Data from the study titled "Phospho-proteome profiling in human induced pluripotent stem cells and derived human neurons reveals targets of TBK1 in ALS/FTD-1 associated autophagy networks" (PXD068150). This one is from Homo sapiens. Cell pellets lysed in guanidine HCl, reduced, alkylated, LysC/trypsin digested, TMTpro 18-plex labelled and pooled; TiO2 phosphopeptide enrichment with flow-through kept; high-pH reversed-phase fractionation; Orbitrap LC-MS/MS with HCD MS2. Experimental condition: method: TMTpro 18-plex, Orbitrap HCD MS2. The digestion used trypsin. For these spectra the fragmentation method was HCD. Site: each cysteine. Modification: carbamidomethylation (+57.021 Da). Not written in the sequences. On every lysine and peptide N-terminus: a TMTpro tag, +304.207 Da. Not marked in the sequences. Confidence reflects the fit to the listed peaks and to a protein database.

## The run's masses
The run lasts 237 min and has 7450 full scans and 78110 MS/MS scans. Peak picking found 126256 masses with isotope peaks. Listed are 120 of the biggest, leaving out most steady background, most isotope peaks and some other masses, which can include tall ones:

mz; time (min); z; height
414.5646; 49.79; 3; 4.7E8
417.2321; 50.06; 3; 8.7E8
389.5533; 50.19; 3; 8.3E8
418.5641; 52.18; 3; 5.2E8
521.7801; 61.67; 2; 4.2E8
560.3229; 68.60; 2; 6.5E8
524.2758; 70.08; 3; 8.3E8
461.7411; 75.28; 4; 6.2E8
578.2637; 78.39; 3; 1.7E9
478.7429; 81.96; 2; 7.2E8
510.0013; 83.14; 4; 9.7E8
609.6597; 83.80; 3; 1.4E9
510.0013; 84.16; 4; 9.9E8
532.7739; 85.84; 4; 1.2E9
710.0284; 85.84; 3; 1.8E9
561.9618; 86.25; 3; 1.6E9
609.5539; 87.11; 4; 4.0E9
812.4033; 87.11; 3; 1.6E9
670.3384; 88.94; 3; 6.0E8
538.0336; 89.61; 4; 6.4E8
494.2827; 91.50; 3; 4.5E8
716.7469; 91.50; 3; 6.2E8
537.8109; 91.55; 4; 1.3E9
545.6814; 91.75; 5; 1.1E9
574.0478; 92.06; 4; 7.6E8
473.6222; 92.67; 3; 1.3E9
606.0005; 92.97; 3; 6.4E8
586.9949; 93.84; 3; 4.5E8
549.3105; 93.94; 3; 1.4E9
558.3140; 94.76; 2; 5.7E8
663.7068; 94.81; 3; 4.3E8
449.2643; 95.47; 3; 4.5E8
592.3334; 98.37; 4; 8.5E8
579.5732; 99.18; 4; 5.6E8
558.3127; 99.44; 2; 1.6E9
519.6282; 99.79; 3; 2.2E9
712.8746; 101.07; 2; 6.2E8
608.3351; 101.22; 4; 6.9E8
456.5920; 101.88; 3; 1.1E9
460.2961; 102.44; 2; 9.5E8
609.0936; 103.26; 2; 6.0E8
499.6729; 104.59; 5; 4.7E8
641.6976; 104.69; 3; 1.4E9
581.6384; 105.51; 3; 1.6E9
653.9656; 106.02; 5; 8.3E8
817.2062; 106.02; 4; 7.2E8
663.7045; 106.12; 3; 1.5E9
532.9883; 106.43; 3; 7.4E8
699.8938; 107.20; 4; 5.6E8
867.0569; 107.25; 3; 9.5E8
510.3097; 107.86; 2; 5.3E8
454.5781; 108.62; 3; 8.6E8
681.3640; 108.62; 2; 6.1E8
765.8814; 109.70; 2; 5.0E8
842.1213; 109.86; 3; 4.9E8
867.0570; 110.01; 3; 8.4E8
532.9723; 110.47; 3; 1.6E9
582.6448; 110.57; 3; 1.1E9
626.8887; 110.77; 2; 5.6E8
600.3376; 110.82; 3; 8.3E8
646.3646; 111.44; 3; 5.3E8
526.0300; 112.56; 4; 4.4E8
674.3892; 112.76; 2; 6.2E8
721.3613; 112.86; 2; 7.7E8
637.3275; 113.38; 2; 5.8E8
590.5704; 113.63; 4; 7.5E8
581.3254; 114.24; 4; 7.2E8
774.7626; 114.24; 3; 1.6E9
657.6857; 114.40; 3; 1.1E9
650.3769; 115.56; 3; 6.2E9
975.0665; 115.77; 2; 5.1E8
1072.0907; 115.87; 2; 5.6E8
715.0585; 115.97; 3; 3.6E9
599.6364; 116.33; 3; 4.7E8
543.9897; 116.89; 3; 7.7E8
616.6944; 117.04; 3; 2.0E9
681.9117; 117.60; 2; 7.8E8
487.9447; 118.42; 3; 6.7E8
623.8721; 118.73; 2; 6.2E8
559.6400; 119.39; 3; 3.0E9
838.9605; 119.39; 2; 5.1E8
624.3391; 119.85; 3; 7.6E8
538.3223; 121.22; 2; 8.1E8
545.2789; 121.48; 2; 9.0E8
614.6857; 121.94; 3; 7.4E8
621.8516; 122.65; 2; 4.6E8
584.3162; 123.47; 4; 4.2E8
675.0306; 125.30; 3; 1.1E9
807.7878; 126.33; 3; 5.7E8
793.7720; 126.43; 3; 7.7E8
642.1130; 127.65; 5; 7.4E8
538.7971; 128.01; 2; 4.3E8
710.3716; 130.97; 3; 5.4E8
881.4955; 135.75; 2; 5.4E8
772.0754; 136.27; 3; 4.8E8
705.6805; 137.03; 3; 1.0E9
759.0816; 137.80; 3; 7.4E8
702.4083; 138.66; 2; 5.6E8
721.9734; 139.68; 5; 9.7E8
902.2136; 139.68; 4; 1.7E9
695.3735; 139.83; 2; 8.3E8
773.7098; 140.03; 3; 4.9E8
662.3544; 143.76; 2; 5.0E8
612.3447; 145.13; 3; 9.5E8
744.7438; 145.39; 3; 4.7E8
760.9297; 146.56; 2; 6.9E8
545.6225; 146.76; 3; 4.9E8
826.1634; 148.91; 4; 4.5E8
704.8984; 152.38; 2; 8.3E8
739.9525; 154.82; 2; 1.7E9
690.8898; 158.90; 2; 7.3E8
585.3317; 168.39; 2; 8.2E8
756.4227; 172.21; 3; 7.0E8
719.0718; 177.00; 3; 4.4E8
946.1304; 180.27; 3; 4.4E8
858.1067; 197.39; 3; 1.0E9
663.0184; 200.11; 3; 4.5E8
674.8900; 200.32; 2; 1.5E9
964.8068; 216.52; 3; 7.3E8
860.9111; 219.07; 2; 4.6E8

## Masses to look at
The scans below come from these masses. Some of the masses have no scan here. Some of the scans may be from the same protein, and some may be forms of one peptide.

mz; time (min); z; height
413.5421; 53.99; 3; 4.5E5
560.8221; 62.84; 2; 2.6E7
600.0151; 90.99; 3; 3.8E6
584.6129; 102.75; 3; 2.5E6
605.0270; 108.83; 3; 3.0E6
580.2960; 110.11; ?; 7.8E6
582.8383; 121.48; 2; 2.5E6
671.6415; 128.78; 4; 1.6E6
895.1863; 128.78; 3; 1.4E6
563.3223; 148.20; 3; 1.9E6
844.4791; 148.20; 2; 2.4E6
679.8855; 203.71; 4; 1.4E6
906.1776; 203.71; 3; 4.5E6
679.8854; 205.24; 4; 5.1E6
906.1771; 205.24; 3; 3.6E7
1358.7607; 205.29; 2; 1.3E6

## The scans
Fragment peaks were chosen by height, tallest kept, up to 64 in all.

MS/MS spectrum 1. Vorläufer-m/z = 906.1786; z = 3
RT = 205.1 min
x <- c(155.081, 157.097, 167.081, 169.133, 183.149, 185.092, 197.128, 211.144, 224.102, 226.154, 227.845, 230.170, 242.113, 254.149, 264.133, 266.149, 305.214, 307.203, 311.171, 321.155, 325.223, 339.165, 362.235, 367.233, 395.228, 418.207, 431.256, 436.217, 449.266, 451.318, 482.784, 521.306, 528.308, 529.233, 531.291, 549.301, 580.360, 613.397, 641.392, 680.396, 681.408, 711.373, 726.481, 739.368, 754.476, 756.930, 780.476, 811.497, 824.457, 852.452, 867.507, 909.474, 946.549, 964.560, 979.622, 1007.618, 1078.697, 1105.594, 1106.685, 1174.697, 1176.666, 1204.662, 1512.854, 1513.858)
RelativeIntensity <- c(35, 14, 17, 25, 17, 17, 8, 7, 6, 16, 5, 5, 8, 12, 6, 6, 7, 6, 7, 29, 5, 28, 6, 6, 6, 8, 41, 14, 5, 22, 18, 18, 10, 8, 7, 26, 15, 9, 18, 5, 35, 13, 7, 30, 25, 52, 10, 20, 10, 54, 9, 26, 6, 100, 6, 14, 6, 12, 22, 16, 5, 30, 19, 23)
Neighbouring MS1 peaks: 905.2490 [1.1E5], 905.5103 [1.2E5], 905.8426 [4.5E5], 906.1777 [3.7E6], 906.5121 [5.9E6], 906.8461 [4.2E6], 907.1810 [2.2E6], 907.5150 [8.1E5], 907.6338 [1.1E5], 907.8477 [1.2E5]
Candidate: GS(ph)PLLGPVVPGPSPIPSVTEK
Match probability: 99%
Runners-up: none
Protein: Centromere protein F (CENPF, P49454)
Peak labels:
- int. GP, 155.081
- int. PS-CO, 157.097
- int. PS-H2O, 167.081
- int. PV-CO, 169.133
- int. PL-CO, 183.149
- int. PS, 185.092
- int. PV, 197.128
- int. PL, 211.144
- int. GPS-H2O, 224.102
- int. GPS, 242.113
- int. GPV, 254.149
- cleaved tag, 305.214
- int. PGPS, 339.165
- b1, 362.235
- int. LGPV, 367.233
- int. PSPI, 395.228
- b2-H3PO4, 431.256
- int. PGPSP, 436.217
- y1, 451.318
- y6 2+, 482.784
- b3-H3PO4, 528.308
- b2, 529.233
- int. PGPSPI, 549.301
- y2, 580.360
- b4-H3PO4, 641.392
- y3, 681.408
- a4, 711.373
- b4, 739.368
- b5-H3PO4, 754.476
- y12 2+, 756.930
- y4, 780.476
- b6-H3PO4, 811.497
- a5, 824.457
- b5, 852.452
- y5, 867.507
- b6, 909.474
- y6-H2O, 946.549
- y6, 964.560
- b8-H3PO4, 1007.618
- b8, 1105.594
- b9-H3PO4, 1106.685
- y8, 1174.697
- a9, 1176.666
- b9, 1204.662
- y12, 1512.854
- y12 iso1, 1513.858

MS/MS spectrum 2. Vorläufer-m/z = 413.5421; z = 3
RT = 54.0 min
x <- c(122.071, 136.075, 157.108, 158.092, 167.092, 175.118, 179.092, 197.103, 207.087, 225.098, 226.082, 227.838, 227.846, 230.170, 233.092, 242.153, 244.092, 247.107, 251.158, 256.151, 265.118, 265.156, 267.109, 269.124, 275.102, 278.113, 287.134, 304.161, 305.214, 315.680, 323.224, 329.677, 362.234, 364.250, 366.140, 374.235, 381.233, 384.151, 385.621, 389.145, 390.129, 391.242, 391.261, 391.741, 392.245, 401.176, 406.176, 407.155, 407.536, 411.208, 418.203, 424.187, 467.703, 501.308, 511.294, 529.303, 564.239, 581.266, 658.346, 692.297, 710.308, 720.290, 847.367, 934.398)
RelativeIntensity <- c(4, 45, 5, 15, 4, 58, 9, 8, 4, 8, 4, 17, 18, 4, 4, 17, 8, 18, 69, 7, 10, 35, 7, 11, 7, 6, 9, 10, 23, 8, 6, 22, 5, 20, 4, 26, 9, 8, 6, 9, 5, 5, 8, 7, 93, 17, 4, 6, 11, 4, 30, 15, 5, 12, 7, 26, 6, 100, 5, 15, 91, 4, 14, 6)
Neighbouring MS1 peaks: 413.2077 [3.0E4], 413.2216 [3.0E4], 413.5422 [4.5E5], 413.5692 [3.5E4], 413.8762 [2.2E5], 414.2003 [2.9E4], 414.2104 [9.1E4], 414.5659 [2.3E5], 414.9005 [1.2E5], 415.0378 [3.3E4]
Candidate: SHEYNER
Match probability: 99%
Runners-up: none
Protein: Centromere protein F (CENPF, P49454)
Peak labels:
- Imm-Y, 136.075
- y1-H2O, 157.108
- y1-NH3, 158.092
- y1, 175.118
- int. NE-H2O, 226.082
- int. NE, 244.092
- b2-H2O 2+, 256.151
- b2 2+, 265.156
- int. HE, 267.109
- int. YN, 278.113
- y2-NH3, 287.134
- y2, 304.161
- cleaved tag, 305.214
- b3 2+, 329.677
- a1, 364.250
- int. EYN-H2O, 389.145
- b1, 392.245
- y3-NH3, 401.176
- int. EYN, 407.155
- precursor-H2O 3+, 407.536
- b4 2+, 411.208
- y3, 418.203
- y6 2+, 424.187
- a2, 501.308
- b2-H2O, 511.294
- b2, 529.303
- y4-NH3, 564.239
- y4, 581.266
- b3, 658.346
- y5-H2O, 692.297
- y5, 710.308
- y6, 847.367

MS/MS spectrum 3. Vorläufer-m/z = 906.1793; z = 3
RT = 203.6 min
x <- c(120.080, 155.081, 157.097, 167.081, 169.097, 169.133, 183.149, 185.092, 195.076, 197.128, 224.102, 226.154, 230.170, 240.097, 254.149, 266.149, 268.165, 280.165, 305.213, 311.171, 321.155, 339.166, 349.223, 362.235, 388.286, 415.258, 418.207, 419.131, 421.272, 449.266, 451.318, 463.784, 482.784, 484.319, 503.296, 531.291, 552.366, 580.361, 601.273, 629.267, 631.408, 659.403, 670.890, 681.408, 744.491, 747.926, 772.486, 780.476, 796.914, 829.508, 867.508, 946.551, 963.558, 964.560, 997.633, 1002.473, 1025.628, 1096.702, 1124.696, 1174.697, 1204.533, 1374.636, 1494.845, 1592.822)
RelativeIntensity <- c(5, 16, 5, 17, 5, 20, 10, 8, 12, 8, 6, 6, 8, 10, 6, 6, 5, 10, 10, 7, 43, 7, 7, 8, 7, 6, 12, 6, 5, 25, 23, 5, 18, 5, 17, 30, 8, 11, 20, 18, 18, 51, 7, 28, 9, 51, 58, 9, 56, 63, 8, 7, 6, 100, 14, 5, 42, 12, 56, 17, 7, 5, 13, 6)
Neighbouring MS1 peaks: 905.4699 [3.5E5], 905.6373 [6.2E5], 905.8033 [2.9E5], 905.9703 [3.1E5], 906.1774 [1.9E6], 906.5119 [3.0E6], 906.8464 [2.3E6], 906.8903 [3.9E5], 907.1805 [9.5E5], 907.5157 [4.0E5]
The same precursor as scan 1. A modification may sit on another residue here, which would move the fragments between the two sites. The peaks in common include scan 1's y1, y2, y3, y4, y5, y6, y6 2+ and y8.
Candidate: GSPLLGPVVPGPS(ph)PIPSVTEK
Match probability: 99%
Runners-up: none
Protein: Centromere protein F (CENPF, P49454)
Peak labels:
- int. GP, 155.081
- int. SP-CO, 157.097
- int. SP-H2O, 167.081
- int. PV-CO, 169.133
- int. SP, 185.092
- int. PV, 197.128
- int. GPV, 254.149
- int. LGP, 268.165
- cleaved tag, 305.213
- b1, 362.235
- int. PGPS(ph), 419.131
- a2, 421.272
- b2, 449.266
- y1, 451.318
- y6 2+, 482.784
- y2, 580.361
- int. PGPS(ph)PI, 629.267
- a4, 631.408
- b4, 659.403
- y10-H3PO4 2+, 670.890
- y3, 681.408
- a5, 744.491
- y12-H3PO4 2+, 747.926
- b5, 772.486
- y4, 780.476
- y12 2+, 796.914
- b6, 829.508
- y5, 867.508
- y6-H2O, 946.551
- y6, 964.560
- a8, 997.633
- b8, 1025.628
- a9, 1096.702
- b9, 1124.696
- y8, 1174.697
- y12-H3PO4, 1494.845
- y12, 1592.822

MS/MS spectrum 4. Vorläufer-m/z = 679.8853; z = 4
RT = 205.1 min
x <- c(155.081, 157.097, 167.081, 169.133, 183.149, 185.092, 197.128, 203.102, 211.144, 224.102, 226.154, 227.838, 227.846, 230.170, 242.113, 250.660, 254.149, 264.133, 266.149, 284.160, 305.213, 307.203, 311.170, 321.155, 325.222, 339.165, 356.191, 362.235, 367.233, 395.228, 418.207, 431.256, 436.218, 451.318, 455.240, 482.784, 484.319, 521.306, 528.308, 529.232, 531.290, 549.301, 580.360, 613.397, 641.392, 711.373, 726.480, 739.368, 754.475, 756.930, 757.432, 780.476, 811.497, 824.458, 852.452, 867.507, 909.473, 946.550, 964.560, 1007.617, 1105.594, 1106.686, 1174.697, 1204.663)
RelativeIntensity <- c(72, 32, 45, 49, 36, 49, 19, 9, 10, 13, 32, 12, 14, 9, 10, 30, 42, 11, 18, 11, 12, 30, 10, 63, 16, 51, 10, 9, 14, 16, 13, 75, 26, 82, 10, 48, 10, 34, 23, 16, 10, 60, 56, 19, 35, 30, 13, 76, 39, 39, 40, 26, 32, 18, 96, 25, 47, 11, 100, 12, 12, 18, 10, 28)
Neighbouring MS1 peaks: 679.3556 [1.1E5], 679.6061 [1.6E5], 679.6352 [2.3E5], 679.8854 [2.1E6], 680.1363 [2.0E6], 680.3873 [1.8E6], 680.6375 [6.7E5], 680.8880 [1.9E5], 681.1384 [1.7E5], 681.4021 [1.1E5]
The same neutral mass as scan 1, in a different charge state and at about the same time. The peaks in common include scan 1's y1, y2, y4, y5, y6, y6 2+, y8 and y12 2+.
Candidate: GS(ph)PLLGPVVPGPSPIPSVTEK
Match probability: 99%
Runners-up: none
Protein: Centromere protein F (CENPF, P49454)
Peak labels:
- int. GP, 155.081
- int. PS-CO, 157.097
- int. PS-H2O, 167.081
- int. PV-CO, 169.133
- int. PL-CO, 183.149
- int. PS, 185.092
- int. PV, 197.128
- int. PL, 211.144
- int. GPS-H2O, 224.102
- int. GPS, 242.113
- int. GPV, 254.149
- int. PSV-H2O, 266.149
- int. PSV, 284.160
- cleaved tag, 305.213
- int. PGPS, 339.165
- b1, 362.235
- int. LGPV, 367.233
- int. PSPI, 395.228
- b2-H3PO4, 431.256
- int. PGPSP, 436.218
- y1, 451.318
- y6 2+, 482.784
- b3-H3PO4, 528.308
- b2, 529.232
- int. PGPSPI, 549.301
- y2, 580.360
- b4-H3PO4, 641.392
- a4, 711.373
- b4, 739.368
- b5-H3PO4, 754.475
- y12 2+, 756.930
- y12 2+ iso1, 757.432
- y4, 780.476
- b6-H3PO4, 811.497
- a5, 824.458
- b5, 852.452
- y5, 867.507
- b6, 909.473
- y6-H2O, 946.550
- y6, 964.560
- b8-H3PO4, 1007.617
- b8, 1105.594
- b9-H3PO4, 1106.686
- y8, 1174.697
- b9, 1204.663

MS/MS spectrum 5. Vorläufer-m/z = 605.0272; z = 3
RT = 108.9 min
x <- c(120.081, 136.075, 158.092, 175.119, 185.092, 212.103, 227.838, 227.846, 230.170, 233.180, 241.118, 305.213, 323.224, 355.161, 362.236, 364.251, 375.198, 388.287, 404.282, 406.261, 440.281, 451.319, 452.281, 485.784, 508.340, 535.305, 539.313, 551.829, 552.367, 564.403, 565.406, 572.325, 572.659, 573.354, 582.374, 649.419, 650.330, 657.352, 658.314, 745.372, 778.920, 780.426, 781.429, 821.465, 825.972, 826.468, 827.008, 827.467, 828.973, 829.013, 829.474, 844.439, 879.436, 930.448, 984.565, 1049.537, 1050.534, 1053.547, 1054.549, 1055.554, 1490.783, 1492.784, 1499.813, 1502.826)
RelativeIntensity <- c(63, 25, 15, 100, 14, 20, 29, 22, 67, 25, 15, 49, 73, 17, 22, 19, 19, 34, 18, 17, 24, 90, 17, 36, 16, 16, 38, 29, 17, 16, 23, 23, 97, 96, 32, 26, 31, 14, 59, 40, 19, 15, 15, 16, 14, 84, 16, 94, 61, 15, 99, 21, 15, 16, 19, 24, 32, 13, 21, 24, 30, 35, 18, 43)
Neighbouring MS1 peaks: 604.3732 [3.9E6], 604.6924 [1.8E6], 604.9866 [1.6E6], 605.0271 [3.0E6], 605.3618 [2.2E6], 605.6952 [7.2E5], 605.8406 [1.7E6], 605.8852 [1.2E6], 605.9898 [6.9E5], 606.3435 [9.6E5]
Candidate: TEDQTLITKR
Match probability: 90%
Runners-up: none
Protein: Cleavage stimulation factor subunit 3 (CSTF3, Q12996)
Peak labels:
- y1-NH3, 158.092
- y1, 175.119
- cleaved tag, 305.213
- b1, 406.261
- b2, 535.305
- y7 2+, 582.374
- b3, 650.330
- b5, 879.436

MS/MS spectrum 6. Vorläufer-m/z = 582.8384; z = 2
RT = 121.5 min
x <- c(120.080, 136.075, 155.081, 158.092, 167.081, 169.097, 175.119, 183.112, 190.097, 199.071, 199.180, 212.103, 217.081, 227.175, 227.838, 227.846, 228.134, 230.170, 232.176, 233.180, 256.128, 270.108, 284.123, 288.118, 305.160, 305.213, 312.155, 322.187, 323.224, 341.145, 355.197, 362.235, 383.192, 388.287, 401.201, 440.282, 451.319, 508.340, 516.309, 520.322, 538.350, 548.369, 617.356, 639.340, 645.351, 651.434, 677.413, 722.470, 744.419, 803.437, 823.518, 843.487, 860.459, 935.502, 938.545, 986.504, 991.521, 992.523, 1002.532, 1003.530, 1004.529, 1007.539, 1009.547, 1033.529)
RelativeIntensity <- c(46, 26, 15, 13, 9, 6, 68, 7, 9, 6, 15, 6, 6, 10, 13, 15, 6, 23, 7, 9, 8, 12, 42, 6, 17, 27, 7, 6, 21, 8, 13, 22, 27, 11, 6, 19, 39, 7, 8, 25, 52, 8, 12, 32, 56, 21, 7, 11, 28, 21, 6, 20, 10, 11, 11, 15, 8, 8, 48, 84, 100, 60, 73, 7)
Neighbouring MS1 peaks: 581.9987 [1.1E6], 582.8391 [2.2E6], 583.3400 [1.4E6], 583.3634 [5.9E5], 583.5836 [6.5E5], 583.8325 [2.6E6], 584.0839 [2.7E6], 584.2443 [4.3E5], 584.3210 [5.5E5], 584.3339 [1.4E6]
Candidate: GPGEVVFR
Match probability: 99%
Runners-up: none
Protein: Ecto-ADP-ribosyltransferase 5 (ART5, Q96L15)
Peak labels:
- Imm-F, 120.080
- y1-NH3, 158.092
- y1, 175.119
- int. PGE, 284.123
- y2-NH3, 305.160
- cleaved tag, 305.213
- y2, 322.187
- b1, 362.235
- int. PGEV, 383.192
- b3, 516.309
- y4, 520.322
- a4, 617.356
- b4, 645.351
- b5, 744.419
- y7, 803.437
- b6, 843.487

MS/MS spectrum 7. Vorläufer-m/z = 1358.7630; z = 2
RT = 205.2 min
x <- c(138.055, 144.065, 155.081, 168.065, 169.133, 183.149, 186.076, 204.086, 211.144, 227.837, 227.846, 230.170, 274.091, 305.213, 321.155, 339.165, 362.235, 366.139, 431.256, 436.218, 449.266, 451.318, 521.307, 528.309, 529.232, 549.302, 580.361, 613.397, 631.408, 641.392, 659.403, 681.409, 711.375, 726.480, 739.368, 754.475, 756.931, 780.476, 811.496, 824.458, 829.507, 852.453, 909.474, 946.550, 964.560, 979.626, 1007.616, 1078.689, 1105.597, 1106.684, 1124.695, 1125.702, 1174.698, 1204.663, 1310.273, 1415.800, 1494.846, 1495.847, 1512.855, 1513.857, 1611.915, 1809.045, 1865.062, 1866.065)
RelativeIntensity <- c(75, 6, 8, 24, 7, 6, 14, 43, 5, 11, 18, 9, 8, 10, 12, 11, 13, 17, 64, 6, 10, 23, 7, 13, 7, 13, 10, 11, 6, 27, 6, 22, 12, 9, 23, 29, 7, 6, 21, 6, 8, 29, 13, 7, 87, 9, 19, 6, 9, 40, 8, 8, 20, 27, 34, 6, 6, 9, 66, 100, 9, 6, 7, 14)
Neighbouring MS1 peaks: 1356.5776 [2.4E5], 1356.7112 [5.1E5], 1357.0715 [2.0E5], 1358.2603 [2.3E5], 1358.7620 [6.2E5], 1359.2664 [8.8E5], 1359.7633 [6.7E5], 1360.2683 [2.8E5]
The same neutral mass as scan 4, in a different charge state and at about the same time. The peaks in common include scan 4's b8, b9, y1, y2, y4, y6, y8 and y12 2+.
Candidate: GS(ph)PLLGPVVPGPSPIPSVTEK
Match probability: 99%
Runners-up: none
Protein: Centromere protein F (CENPF, P49454)
Peak labels:
- int. GP, 155.081
- int. PL-CO, 183.149
- int. PL, 211.144
- cleaved tag, 305.213
- int. PGPS, 339.165
- b1, 362.235
- b2-H3PO4, 431.256
- int. PGPSP, 436.218
- y1, 451.318
- b3-H3PO4, 528.309
- b2, 529.232
- int. PGPSPI, 549.302
- y2, 580.361
- b4-H3PO4, 641.392
- y3, 681.409
- a4, 711.375
- b4, 739.368
- b5-H3PO4, 754.475
- y12 2+, 756.931
- y4, 780.476
- b6-H3PO4, 811.496
- a5, 824.458
- b5, 852.453
- b6, 909.474
- y6-H2O, 946.550
- y6, 964.560
- b8-H3PO4, 1007.616
- b8, 1105.597
- b9-H3PO4, 1106.684
- y8, 1174.698
- b9, 1204.663
- y11, 1415.800
- y12-H2O, 1494.846
- y12-H2O iso1, 1495.847
- y12, 1512.855
- y12 iso1, 1513.857
- y13, 1611.915
- y16, 1865.062
- y16 iso1, 1866.065

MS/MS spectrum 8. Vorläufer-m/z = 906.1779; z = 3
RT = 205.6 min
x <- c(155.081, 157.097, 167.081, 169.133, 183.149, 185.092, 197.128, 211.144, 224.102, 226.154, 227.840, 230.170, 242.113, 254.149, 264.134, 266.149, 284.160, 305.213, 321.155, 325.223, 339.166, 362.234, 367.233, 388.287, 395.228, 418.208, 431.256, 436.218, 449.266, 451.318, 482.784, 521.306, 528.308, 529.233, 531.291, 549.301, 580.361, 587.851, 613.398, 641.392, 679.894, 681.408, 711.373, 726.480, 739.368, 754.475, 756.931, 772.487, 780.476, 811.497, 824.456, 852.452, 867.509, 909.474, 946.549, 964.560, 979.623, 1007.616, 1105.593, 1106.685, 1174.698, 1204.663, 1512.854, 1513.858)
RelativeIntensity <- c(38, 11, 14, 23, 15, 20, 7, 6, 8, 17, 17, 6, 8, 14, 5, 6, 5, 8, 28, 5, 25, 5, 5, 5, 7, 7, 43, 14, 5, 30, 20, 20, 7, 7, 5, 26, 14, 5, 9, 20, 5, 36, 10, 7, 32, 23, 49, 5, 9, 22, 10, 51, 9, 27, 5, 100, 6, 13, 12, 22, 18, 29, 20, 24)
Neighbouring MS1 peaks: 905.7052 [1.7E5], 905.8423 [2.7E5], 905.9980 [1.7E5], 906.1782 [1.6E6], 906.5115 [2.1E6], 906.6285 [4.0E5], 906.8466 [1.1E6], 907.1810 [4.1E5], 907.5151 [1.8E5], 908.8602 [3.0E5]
Same neutral mass as scan 4, at another charge and at about the same time. Recurring here: scan 4's y1, y2, y4, y5, y6, y6 2+, y8 and y12 2+.
Candidate: GS(ph)PLLGPVVPGPSPIPSVTEK
Match probability: 99%
Runners-up: none
Protein: Centromere protein F (CENPF, P49454)
Peak labels:
- int. GP, 155.081
- int. PS-CO, 157.097
- int. PS-H2O, 167.081
- int. PV-CO, 169.133
- int. PL-CO, 183.149
- int. PS, 185.092
- int. PV, 197.128
- int. PL, 211.144
- int. GPS-H2O, 224.102
- int. GPS, 242.113
- int. GPV, 254.149
- int. PSV-H2O, 266.149
- int. PSV, 284.160
- cleaved tag, 305.213
- int. PGPS, 339.166
- b1, 362.234
- int. LGPV, 367.233
- int. PSPI, 395.228
- b2-H3PO4, 431.256
- int. PGPSP, 436.218
- y1, 451.318
- y6 2+, 482.784
- b3-H3PO4, 528.308
- b2, 529.233
- int. PGPSPI, 549.301
- y2, 580.361
- y8 2+, 587.851
- b4-H3PO4, 641.392
- y10 2+, 679.894
- y3, 681.408
- a4, 711.373
- b4, 739.368
- b5-H3PO4, 754.475
- y12 2+, 756.931
- y4, 780.476
- b6-H3PO4, 811.497
- a5, 824.456
- b5, 852.452
- y5, 867.509
- b6, 909.474
- y6-H2O, 946.549
- y6, 964.560
- b8-H3PO4, 1007.616
- b8, 1105.593
- b9-H3PO4, 1106.685
- y8, 1174.698
- b9, 1204.663
- y12, 1512.854
- y12 iso1, 1513.858

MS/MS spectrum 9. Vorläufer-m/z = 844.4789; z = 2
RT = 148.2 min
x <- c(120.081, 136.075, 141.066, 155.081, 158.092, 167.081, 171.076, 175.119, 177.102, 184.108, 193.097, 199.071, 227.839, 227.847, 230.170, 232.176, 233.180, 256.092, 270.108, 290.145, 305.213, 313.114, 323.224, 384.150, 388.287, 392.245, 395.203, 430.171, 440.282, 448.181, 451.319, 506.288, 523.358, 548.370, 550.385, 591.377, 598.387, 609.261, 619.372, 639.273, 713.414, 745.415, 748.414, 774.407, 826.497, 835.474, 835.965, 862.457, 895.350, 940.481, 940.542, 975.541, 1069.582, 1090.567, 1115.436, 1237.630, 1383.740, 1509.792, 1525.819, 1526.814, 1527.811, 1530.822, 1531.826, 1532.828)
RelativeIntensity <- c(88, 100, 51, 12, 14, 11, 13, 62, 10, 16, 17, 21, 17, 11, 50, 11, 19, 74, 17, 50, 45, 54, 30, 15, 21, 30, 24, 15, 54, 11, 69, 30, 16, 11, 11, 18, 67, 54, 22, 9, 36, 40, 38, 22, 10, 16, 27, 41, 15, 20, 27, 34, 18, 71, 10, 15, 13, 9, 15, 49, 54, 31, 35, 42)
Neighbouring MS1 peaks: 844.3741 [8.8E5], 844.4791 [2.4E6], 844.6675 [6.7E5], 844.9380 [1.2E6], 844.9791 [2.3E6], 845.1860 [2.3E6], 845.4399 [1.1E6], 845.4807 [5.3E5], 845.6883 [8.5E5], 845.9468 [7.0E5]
Candidate: SNLENIDFK
Match probability: 99%
Runners-up: none
Protein: Adenylosuccinate lyase (ADSL, P30566)
Peak labels:
- Imm-F, 120.081
- cleaved tag, 305.213
- b1, 392.245
- y1, 451.319
- b2, 506.288
- a3, 591.377
- y2, 598.387
- b3, 619.372
- y3, 713.414
- b4, 748.414
- y4, 826.497
- precursor-H2O 2+, 835.474
- precursor-NH3 2+, 835.965
- b5, 862.457
- y5, 940.542
- b6, 975.541
- y6, 1069.582
- b7, 1090.567
- b8, 1237.630

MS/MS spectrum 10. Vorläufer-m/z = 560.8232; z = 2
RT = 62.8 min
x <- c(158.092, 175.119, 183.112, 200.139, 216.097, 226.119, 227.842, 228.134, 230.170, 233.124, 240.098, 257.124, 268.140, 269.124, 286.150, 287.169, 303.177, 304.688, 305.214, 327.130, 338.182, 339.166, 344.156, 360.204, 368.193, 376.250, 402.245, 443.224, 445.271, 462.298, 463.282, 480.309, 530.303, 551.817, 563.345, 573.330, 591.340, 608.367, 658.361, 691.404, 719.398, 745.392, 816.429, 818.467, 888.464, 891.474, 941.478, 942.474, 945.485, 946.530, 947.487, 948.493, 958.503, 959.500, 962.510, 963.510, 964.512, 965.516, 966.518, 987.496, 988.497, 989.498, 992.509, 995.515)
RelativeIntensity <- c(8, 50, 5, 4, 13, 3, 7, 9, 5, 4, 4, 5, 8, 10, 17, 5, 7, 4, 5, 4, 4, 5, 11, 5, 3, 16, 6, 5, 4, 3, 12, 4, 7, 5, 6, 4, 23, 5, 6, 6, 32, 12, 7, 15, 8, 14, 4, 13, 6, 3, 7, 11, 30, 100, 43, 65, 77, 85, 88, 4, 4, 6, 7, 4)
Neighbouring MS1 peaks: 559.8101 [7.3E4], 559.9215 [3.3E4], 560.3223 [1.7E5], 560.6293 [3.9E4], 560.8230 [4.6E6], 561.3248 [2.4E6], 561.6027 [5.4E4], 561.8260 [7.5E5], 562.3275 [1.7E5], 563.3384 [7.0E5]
Candidate: ASQQVQR
Match probability: 99%
Runners-up: none
Protein: Adenylosuccinate lyase (ADSL, P30566)
Peak labels:
- y1-NH3, 158.092
- y1, 175.119
- y2-NH3, 286.150
- y2, 303.177
- cleaved tag, 305.214
- int. SQQ, 344.156
- b1, 376.250
- y3, 402.245
- int. SQQV, 443.224
- b2-H2O, 445.271
- b2, 463.282
- y4, 530.303
- precursor-H2O 2+, 551.817
- a3, 563.345
- b3-H2O, 573.330
- b3, 591.340
- y5, 658.361
- a4, 691.404
- b4, 719.398
- y6, 745.392
- b5, 818.467
- b6, 946.530

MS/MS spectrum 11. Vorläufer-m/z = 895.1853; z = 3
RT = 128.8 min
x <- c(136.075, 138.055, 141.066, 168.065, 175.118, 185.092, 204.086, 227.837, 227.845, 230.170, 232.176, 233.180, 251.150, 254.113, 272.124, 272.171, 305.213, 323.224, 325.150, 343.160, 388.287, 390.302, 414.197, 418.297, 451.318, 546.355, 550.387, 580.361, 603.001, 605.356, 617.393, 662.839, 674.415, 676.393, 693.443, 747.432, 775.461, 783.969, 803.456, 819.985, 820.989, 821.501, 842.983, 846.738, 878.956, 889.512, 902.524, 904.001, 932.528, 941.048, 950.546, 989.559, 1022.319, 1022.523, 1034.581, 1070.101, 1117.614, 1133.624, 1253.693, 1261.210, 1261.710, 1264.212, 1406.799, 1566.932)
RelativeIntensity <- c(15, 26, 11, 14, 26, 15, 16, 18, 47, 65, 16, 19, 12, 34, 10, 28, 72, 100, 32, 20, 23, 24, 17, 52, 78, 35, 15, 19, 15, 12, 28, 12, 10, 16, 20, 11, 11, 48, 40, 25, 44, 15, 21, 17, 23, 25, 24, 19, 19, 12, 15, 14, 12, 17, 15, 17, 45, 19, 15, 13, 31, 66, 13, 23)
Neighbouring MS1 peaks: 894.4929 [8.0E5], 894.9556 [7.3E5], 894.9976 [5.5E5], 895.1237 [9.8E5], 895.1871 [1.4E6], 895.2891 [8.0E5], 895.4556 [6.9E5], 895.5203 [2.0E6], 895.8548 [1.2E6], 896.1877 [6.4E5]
Candidate: IQAGEVSQPSKEQLEK
Match probability: 99%
Runners-up: none
Protein: Partner of Y14 and mago (PYM1, Q9BRP8)
Peak labels:
- cleaved tag, 305.213
- a1, 390.302
- b1, 418.297
- y1, 451.318
- b2, 546.355
- y2, 580.361
- b3, 617.393
- b4, 674.415
- y3, 693.443
- y8-NH3 2+, 775.461
- y8 2+, 783.969
- b5, 803.456
- y4, 821.501
- precursor-NH3 3+, 889.512
- b6, 902.524
- y5-H2O, 932.528
- y11 2+, 941.048
- y5, 950.546
- b7, 989.559
- b8, 1117.614
- y15 2+, 1133.624
- y8, 1566.932

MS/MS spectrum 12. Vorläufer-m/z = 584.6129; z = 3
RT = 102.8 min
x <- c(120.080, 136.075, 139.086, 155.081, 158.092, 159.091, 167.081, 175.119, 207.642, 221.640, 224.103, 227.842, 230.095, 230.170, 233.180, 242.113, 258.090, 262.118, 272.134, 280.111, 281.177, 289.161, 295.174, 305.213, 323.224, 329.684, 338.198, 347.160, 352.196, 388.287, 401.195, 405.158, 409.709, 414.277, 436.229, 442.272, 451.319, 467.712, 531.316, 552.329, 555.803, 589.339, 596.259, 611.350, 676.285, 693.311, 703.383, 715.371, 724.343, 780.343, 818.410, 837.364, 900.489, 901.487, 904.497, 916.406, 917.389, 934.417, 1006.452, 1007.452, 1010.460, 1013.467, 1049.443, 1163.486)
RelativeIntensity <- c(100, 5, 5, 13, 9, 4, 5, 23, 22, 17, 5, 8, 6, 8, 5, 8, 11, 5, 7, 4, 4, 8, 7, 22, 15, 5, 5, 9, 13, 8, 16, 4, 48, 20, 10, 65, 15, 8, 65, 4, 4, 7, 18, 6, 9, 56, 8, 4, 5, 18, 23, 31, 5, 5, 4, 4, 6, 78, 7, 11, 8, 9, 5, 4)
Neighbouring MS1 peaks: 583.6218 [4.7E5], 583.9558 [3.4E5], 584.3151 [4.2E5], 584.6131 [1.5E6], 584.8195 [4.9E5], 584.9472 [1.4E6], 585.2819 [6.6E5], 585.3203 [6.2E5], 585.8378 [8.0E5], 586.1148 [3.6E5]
Candidate: HFNDPGSPCFNR
Match probability: 99%
Runners-up: none
Protein: E3 ubiquitin-protein ligase RNF14 (RNF14, Q9UBS8)
Peak labels:
- Imm-F, 120.080
- int. PG, 155.081
- y1-NH3, 158.092
- y1, 175.119
- b1 2+, 221.640
- int. PGS-H2O, 224.103
- int. PC-CO, 230.095
- int. PGS, 242.113
- int. PC, 258.090
- int. FN, 262.118
- y2-NH3, 272.134
- y2, 289.161
- b2 2+, 295.174
- cleaved tag, 305.213
- y5 2+, 347.160
- b3 2+, 352.196
- b4-NH3 2+, 401.195
- int. PCF, 405.158
- b4 2+, 409.709
- a1, 414.277
- y3, 436.229
- b1, 442.272
- y8 2+, 467.712
- b2, 589.339
- y4, 596.259
- y5-NH3, 676.285
- y5, 693.311
- b3, 703.383
- y6, 780.343
- b4, 818.410
- y7, 837.364
- y8-H2O, 916.406
- y8-NH3, 917.389
- y8, 934.417
- y9, 1049.443
- y10, 1163.486

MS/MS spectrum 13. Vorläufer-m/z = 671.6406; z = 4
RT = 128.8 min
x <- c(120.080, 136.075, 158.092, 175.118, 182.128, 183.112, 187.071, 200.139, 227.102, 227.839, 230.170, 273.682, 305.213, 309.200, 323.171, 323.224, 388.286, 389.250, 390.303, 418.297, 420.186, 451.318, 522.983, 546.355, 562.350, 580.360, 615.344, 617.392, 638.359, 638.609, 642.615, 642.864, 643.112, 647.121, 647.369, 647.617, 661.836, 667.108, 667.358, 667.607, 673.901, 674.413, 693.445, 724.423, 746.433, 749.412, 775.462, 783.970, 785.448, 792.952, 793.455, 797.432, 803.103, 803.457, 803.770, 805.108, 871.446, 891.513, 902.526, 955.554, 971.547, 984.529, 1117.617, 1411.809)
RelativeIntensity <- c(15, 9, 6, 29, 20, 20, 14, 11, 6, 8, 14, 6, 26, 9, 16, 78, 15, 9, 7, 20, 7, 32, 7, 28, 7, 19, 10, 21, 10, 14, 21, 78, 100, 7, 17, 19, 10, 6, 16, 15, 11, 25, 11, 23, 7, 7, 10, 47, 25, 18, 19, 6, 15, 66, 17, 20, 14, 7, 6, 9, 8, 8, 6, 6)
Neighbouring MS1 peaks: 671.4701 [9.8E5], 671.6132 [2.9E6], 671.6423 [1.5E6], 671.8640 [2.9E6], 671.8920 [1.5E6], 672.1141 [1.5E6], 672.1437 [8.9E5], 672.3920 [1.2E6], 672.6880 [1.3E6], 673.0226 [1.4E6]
Same neutral mass as scan 11, at another charge and at about the same time. Recurring here: scan 11's b4, b5, b6, b8, y1, y2, y3 and y8 2+.
Candidate: IQAGEVSQPSKEQLEK
Match probability: 99%
Runners-up: none
Protein: Partner of Y14 and mago (PYM1, Q9BRP8)
Peak labels:
- cleaved tag, 305.213
- a1, 390.303
- b1, 418.297
- y1, 451.318
- y8 3+, 522.983
- b2, 546.355
- y2-H2O, 562.350
- y2, 580.360
- b3, 617.392
- b4, 674.413
- y3, 693.445
- int. PSKE, 746.433
- y8-NH3 2+, 775.462
- y8 2+, 783.970
- b5-H2O, 785.448
- b5, 803.457
- y10 2+, 891.513
- b6, 902.526
- b7-H2O, 971.547
- b8, 1117.617

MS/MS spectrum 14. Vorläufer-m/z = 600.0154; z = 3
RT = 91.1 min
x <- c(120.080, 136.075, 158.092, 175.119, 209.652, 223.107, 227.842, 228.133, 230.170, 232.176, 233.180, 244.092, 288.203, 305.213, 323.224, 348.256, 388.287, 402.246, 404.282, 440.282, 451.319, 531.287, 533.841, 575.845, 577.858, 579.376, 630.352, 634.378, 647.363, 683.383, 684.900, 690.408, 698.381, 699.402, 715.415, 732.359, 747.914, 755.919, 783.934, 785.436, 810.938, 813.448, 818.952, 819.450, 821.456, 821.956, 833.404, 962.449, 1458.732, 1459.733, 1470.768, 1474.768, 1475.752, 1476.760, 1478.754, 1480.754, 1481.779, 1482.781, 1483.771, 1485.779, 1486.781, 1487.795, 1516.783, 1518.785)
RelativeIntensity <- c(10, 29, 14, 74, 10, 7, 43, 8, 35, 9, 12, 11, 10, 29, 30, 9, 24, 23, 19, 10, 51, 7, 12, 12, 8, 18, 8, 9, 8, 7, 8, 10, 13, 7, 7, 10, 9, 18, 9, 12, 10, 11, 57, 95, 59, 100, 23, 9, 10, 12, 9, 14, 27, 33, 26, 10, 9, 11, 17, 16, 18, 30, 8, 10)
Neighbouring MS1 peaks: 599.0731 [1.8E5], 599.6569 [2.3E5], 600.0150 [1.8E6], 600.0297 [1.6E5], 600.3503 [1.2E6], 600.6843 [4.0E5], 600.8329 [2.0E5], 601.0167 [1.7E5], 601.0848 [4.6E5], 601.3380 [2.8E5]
Candidate: VKETSNENLR
Match probability: 99%
Runners-up: none
Protein: Centromere protein F (CENPF, P49454)
Peak labels:
- y1-NH3, 158.092
- y1, 175.119
- y2, 288.203
- cleaved tag, 305.213
- y3, 402.246
- b1, 404.282
- y4, 531.287
- b4 2+, 533.841
- b6 2+, 634.378
- y6, 732.359
- b8 2+, 755.919
- y7, 833.404
- y8, 962.449

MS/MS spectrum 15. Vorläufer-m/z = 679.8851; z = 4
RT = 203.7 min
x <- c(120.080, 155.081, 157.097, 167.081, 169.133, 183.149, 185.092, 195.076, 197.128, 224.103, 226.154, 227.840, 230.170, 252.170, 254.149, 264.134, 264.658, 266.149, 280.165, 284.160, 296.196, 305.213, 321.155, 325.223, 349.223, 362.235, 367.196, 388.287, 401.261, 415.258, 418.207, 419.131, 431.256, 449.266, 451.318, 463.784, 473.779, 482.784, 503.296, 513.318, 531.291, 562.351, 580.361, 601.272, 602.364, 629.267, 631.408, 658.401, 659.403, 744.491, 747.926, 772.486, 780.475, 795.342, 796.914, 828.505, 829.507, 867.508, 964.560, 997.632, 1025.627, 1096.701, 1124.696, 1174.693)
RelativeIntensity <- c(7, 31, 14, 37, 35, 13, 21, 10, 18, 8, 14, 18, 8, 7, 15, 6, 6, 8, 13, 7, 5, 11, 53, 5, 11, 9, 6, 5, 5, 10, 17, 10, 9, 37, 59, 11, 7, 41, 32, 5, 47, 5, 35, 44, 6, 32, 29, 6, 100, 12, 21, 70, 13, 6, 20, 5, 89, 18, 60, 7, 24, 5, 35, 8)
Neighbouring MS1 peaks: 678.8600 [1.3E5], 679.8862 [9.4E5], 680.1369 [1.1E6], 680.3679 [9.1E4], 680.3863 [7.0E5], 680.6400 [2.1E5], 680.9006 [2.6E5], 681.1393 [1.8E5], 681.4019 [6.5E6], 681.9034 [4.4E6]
The same neutral mass as scan 7, at another charge, but 2 min earlier. A modification may sit on another residue here, which would move the fragments between the two sites. Recurring here: scan 7's b1, y1, y2, y4, y6 and y8.
Candidate: GSPLLGPVVPGPS(ph)PIPSVTEK
Match probability: 99%
Runners-up: none
Protein: Centromere protein F (CENPF, P49454)
Peak labels:
- int. GP, 155.081
- int. SP-CO, 157.097
- int. SP-H2O, 167.081
- int. PV-CO, 169.133
- int. SP, 185.092
- int. PV, 197.128
- int. GPV, 254.149
- int. PSV-H2O, 266.149
- int. PSV, 284.160
- int. PVV, 296.196
- cleaved tag, 305.213
- b1, 362.235
- int. PGPS(ph), 419.131
- b2-H2O, 431.256
- b2, 449.266
- y1, 451.318
- y6-H2O 2+, 473.779
- y6 2+, 482.784
- y2-H2O, 562.351
- y2, 580.361
- int. PGPS(ph)PI, 629.267
- a4, 631.408
- b4, 659.403
- a5, 744.491
- y12-H3PO4 2+, 747.926
- b5, 772.486
- y4, 780.475
- y12 2+, 796.914
- b6, 829.507
- y5, 867.508
- y6, 964.560
- a8, 997.632
- b8, 1025.627
- a9, 1096.701
- b9, 1124.696
- y8, 1174.693

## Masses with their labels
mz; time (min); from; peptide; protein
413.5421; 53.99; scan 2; SHEYNER; CENPF
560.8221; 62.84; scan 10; ASQQVQR; ADSL
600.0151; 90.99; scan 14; VKETSNENLR; CENPF
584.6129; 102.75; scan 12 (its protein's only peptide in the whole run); HFNDPGSPCFNR; RNF14 (rests on one peptide)
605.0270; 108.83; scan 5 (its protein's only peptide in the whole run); TEDQTLITKR; CSTF3 (rests on one peptide)
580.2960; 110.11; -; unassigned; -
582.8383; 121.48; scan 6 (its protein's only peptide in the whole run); GPGEVVFR; ART5 (rests on one peptide)
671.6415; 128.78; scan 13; IQAGEVSQPSKEQLEK; PYM1
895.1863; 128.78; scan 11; IQAGEVSQPSKEQLEK; PYM1
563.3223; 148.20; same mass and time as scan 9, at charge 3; SNLENIDFK; ADSL
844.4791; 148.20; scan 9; SNLENIDFK; ADSL
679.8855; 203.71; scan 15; GSPLLGPVVPGPS(ph)PIPSVTEK; CENPF
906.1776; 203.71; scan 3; GSPLLGPVVPGPS(ph)PIPSVTEK; CENPF
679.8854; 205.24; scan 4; GS(ph)PLLGPVVPGPSPIPSVTEK; CENPF
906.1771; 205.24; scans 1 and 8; GS(ph)PLLGPVVPGPSPIPSVTEK; CENPF
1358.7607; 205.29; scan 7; GS(ph)PLLGPVVPGPSPIPSVTEK; CENPF

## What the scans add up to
- Scans 1, 2, 3, 4, 7, 8, 14 and 15: 3 peptides of Centromere protein F (CENPF, P49454). These scans cover residues 658-664, 1776-1785 and 2899-2919 of its 3114 residues.
- Scans 9 and 10: 2 peptides of Adenylosuccinate lyase (ADSL, P30566). These scans cover residues 67-75 and 453-459 of its 484 residues.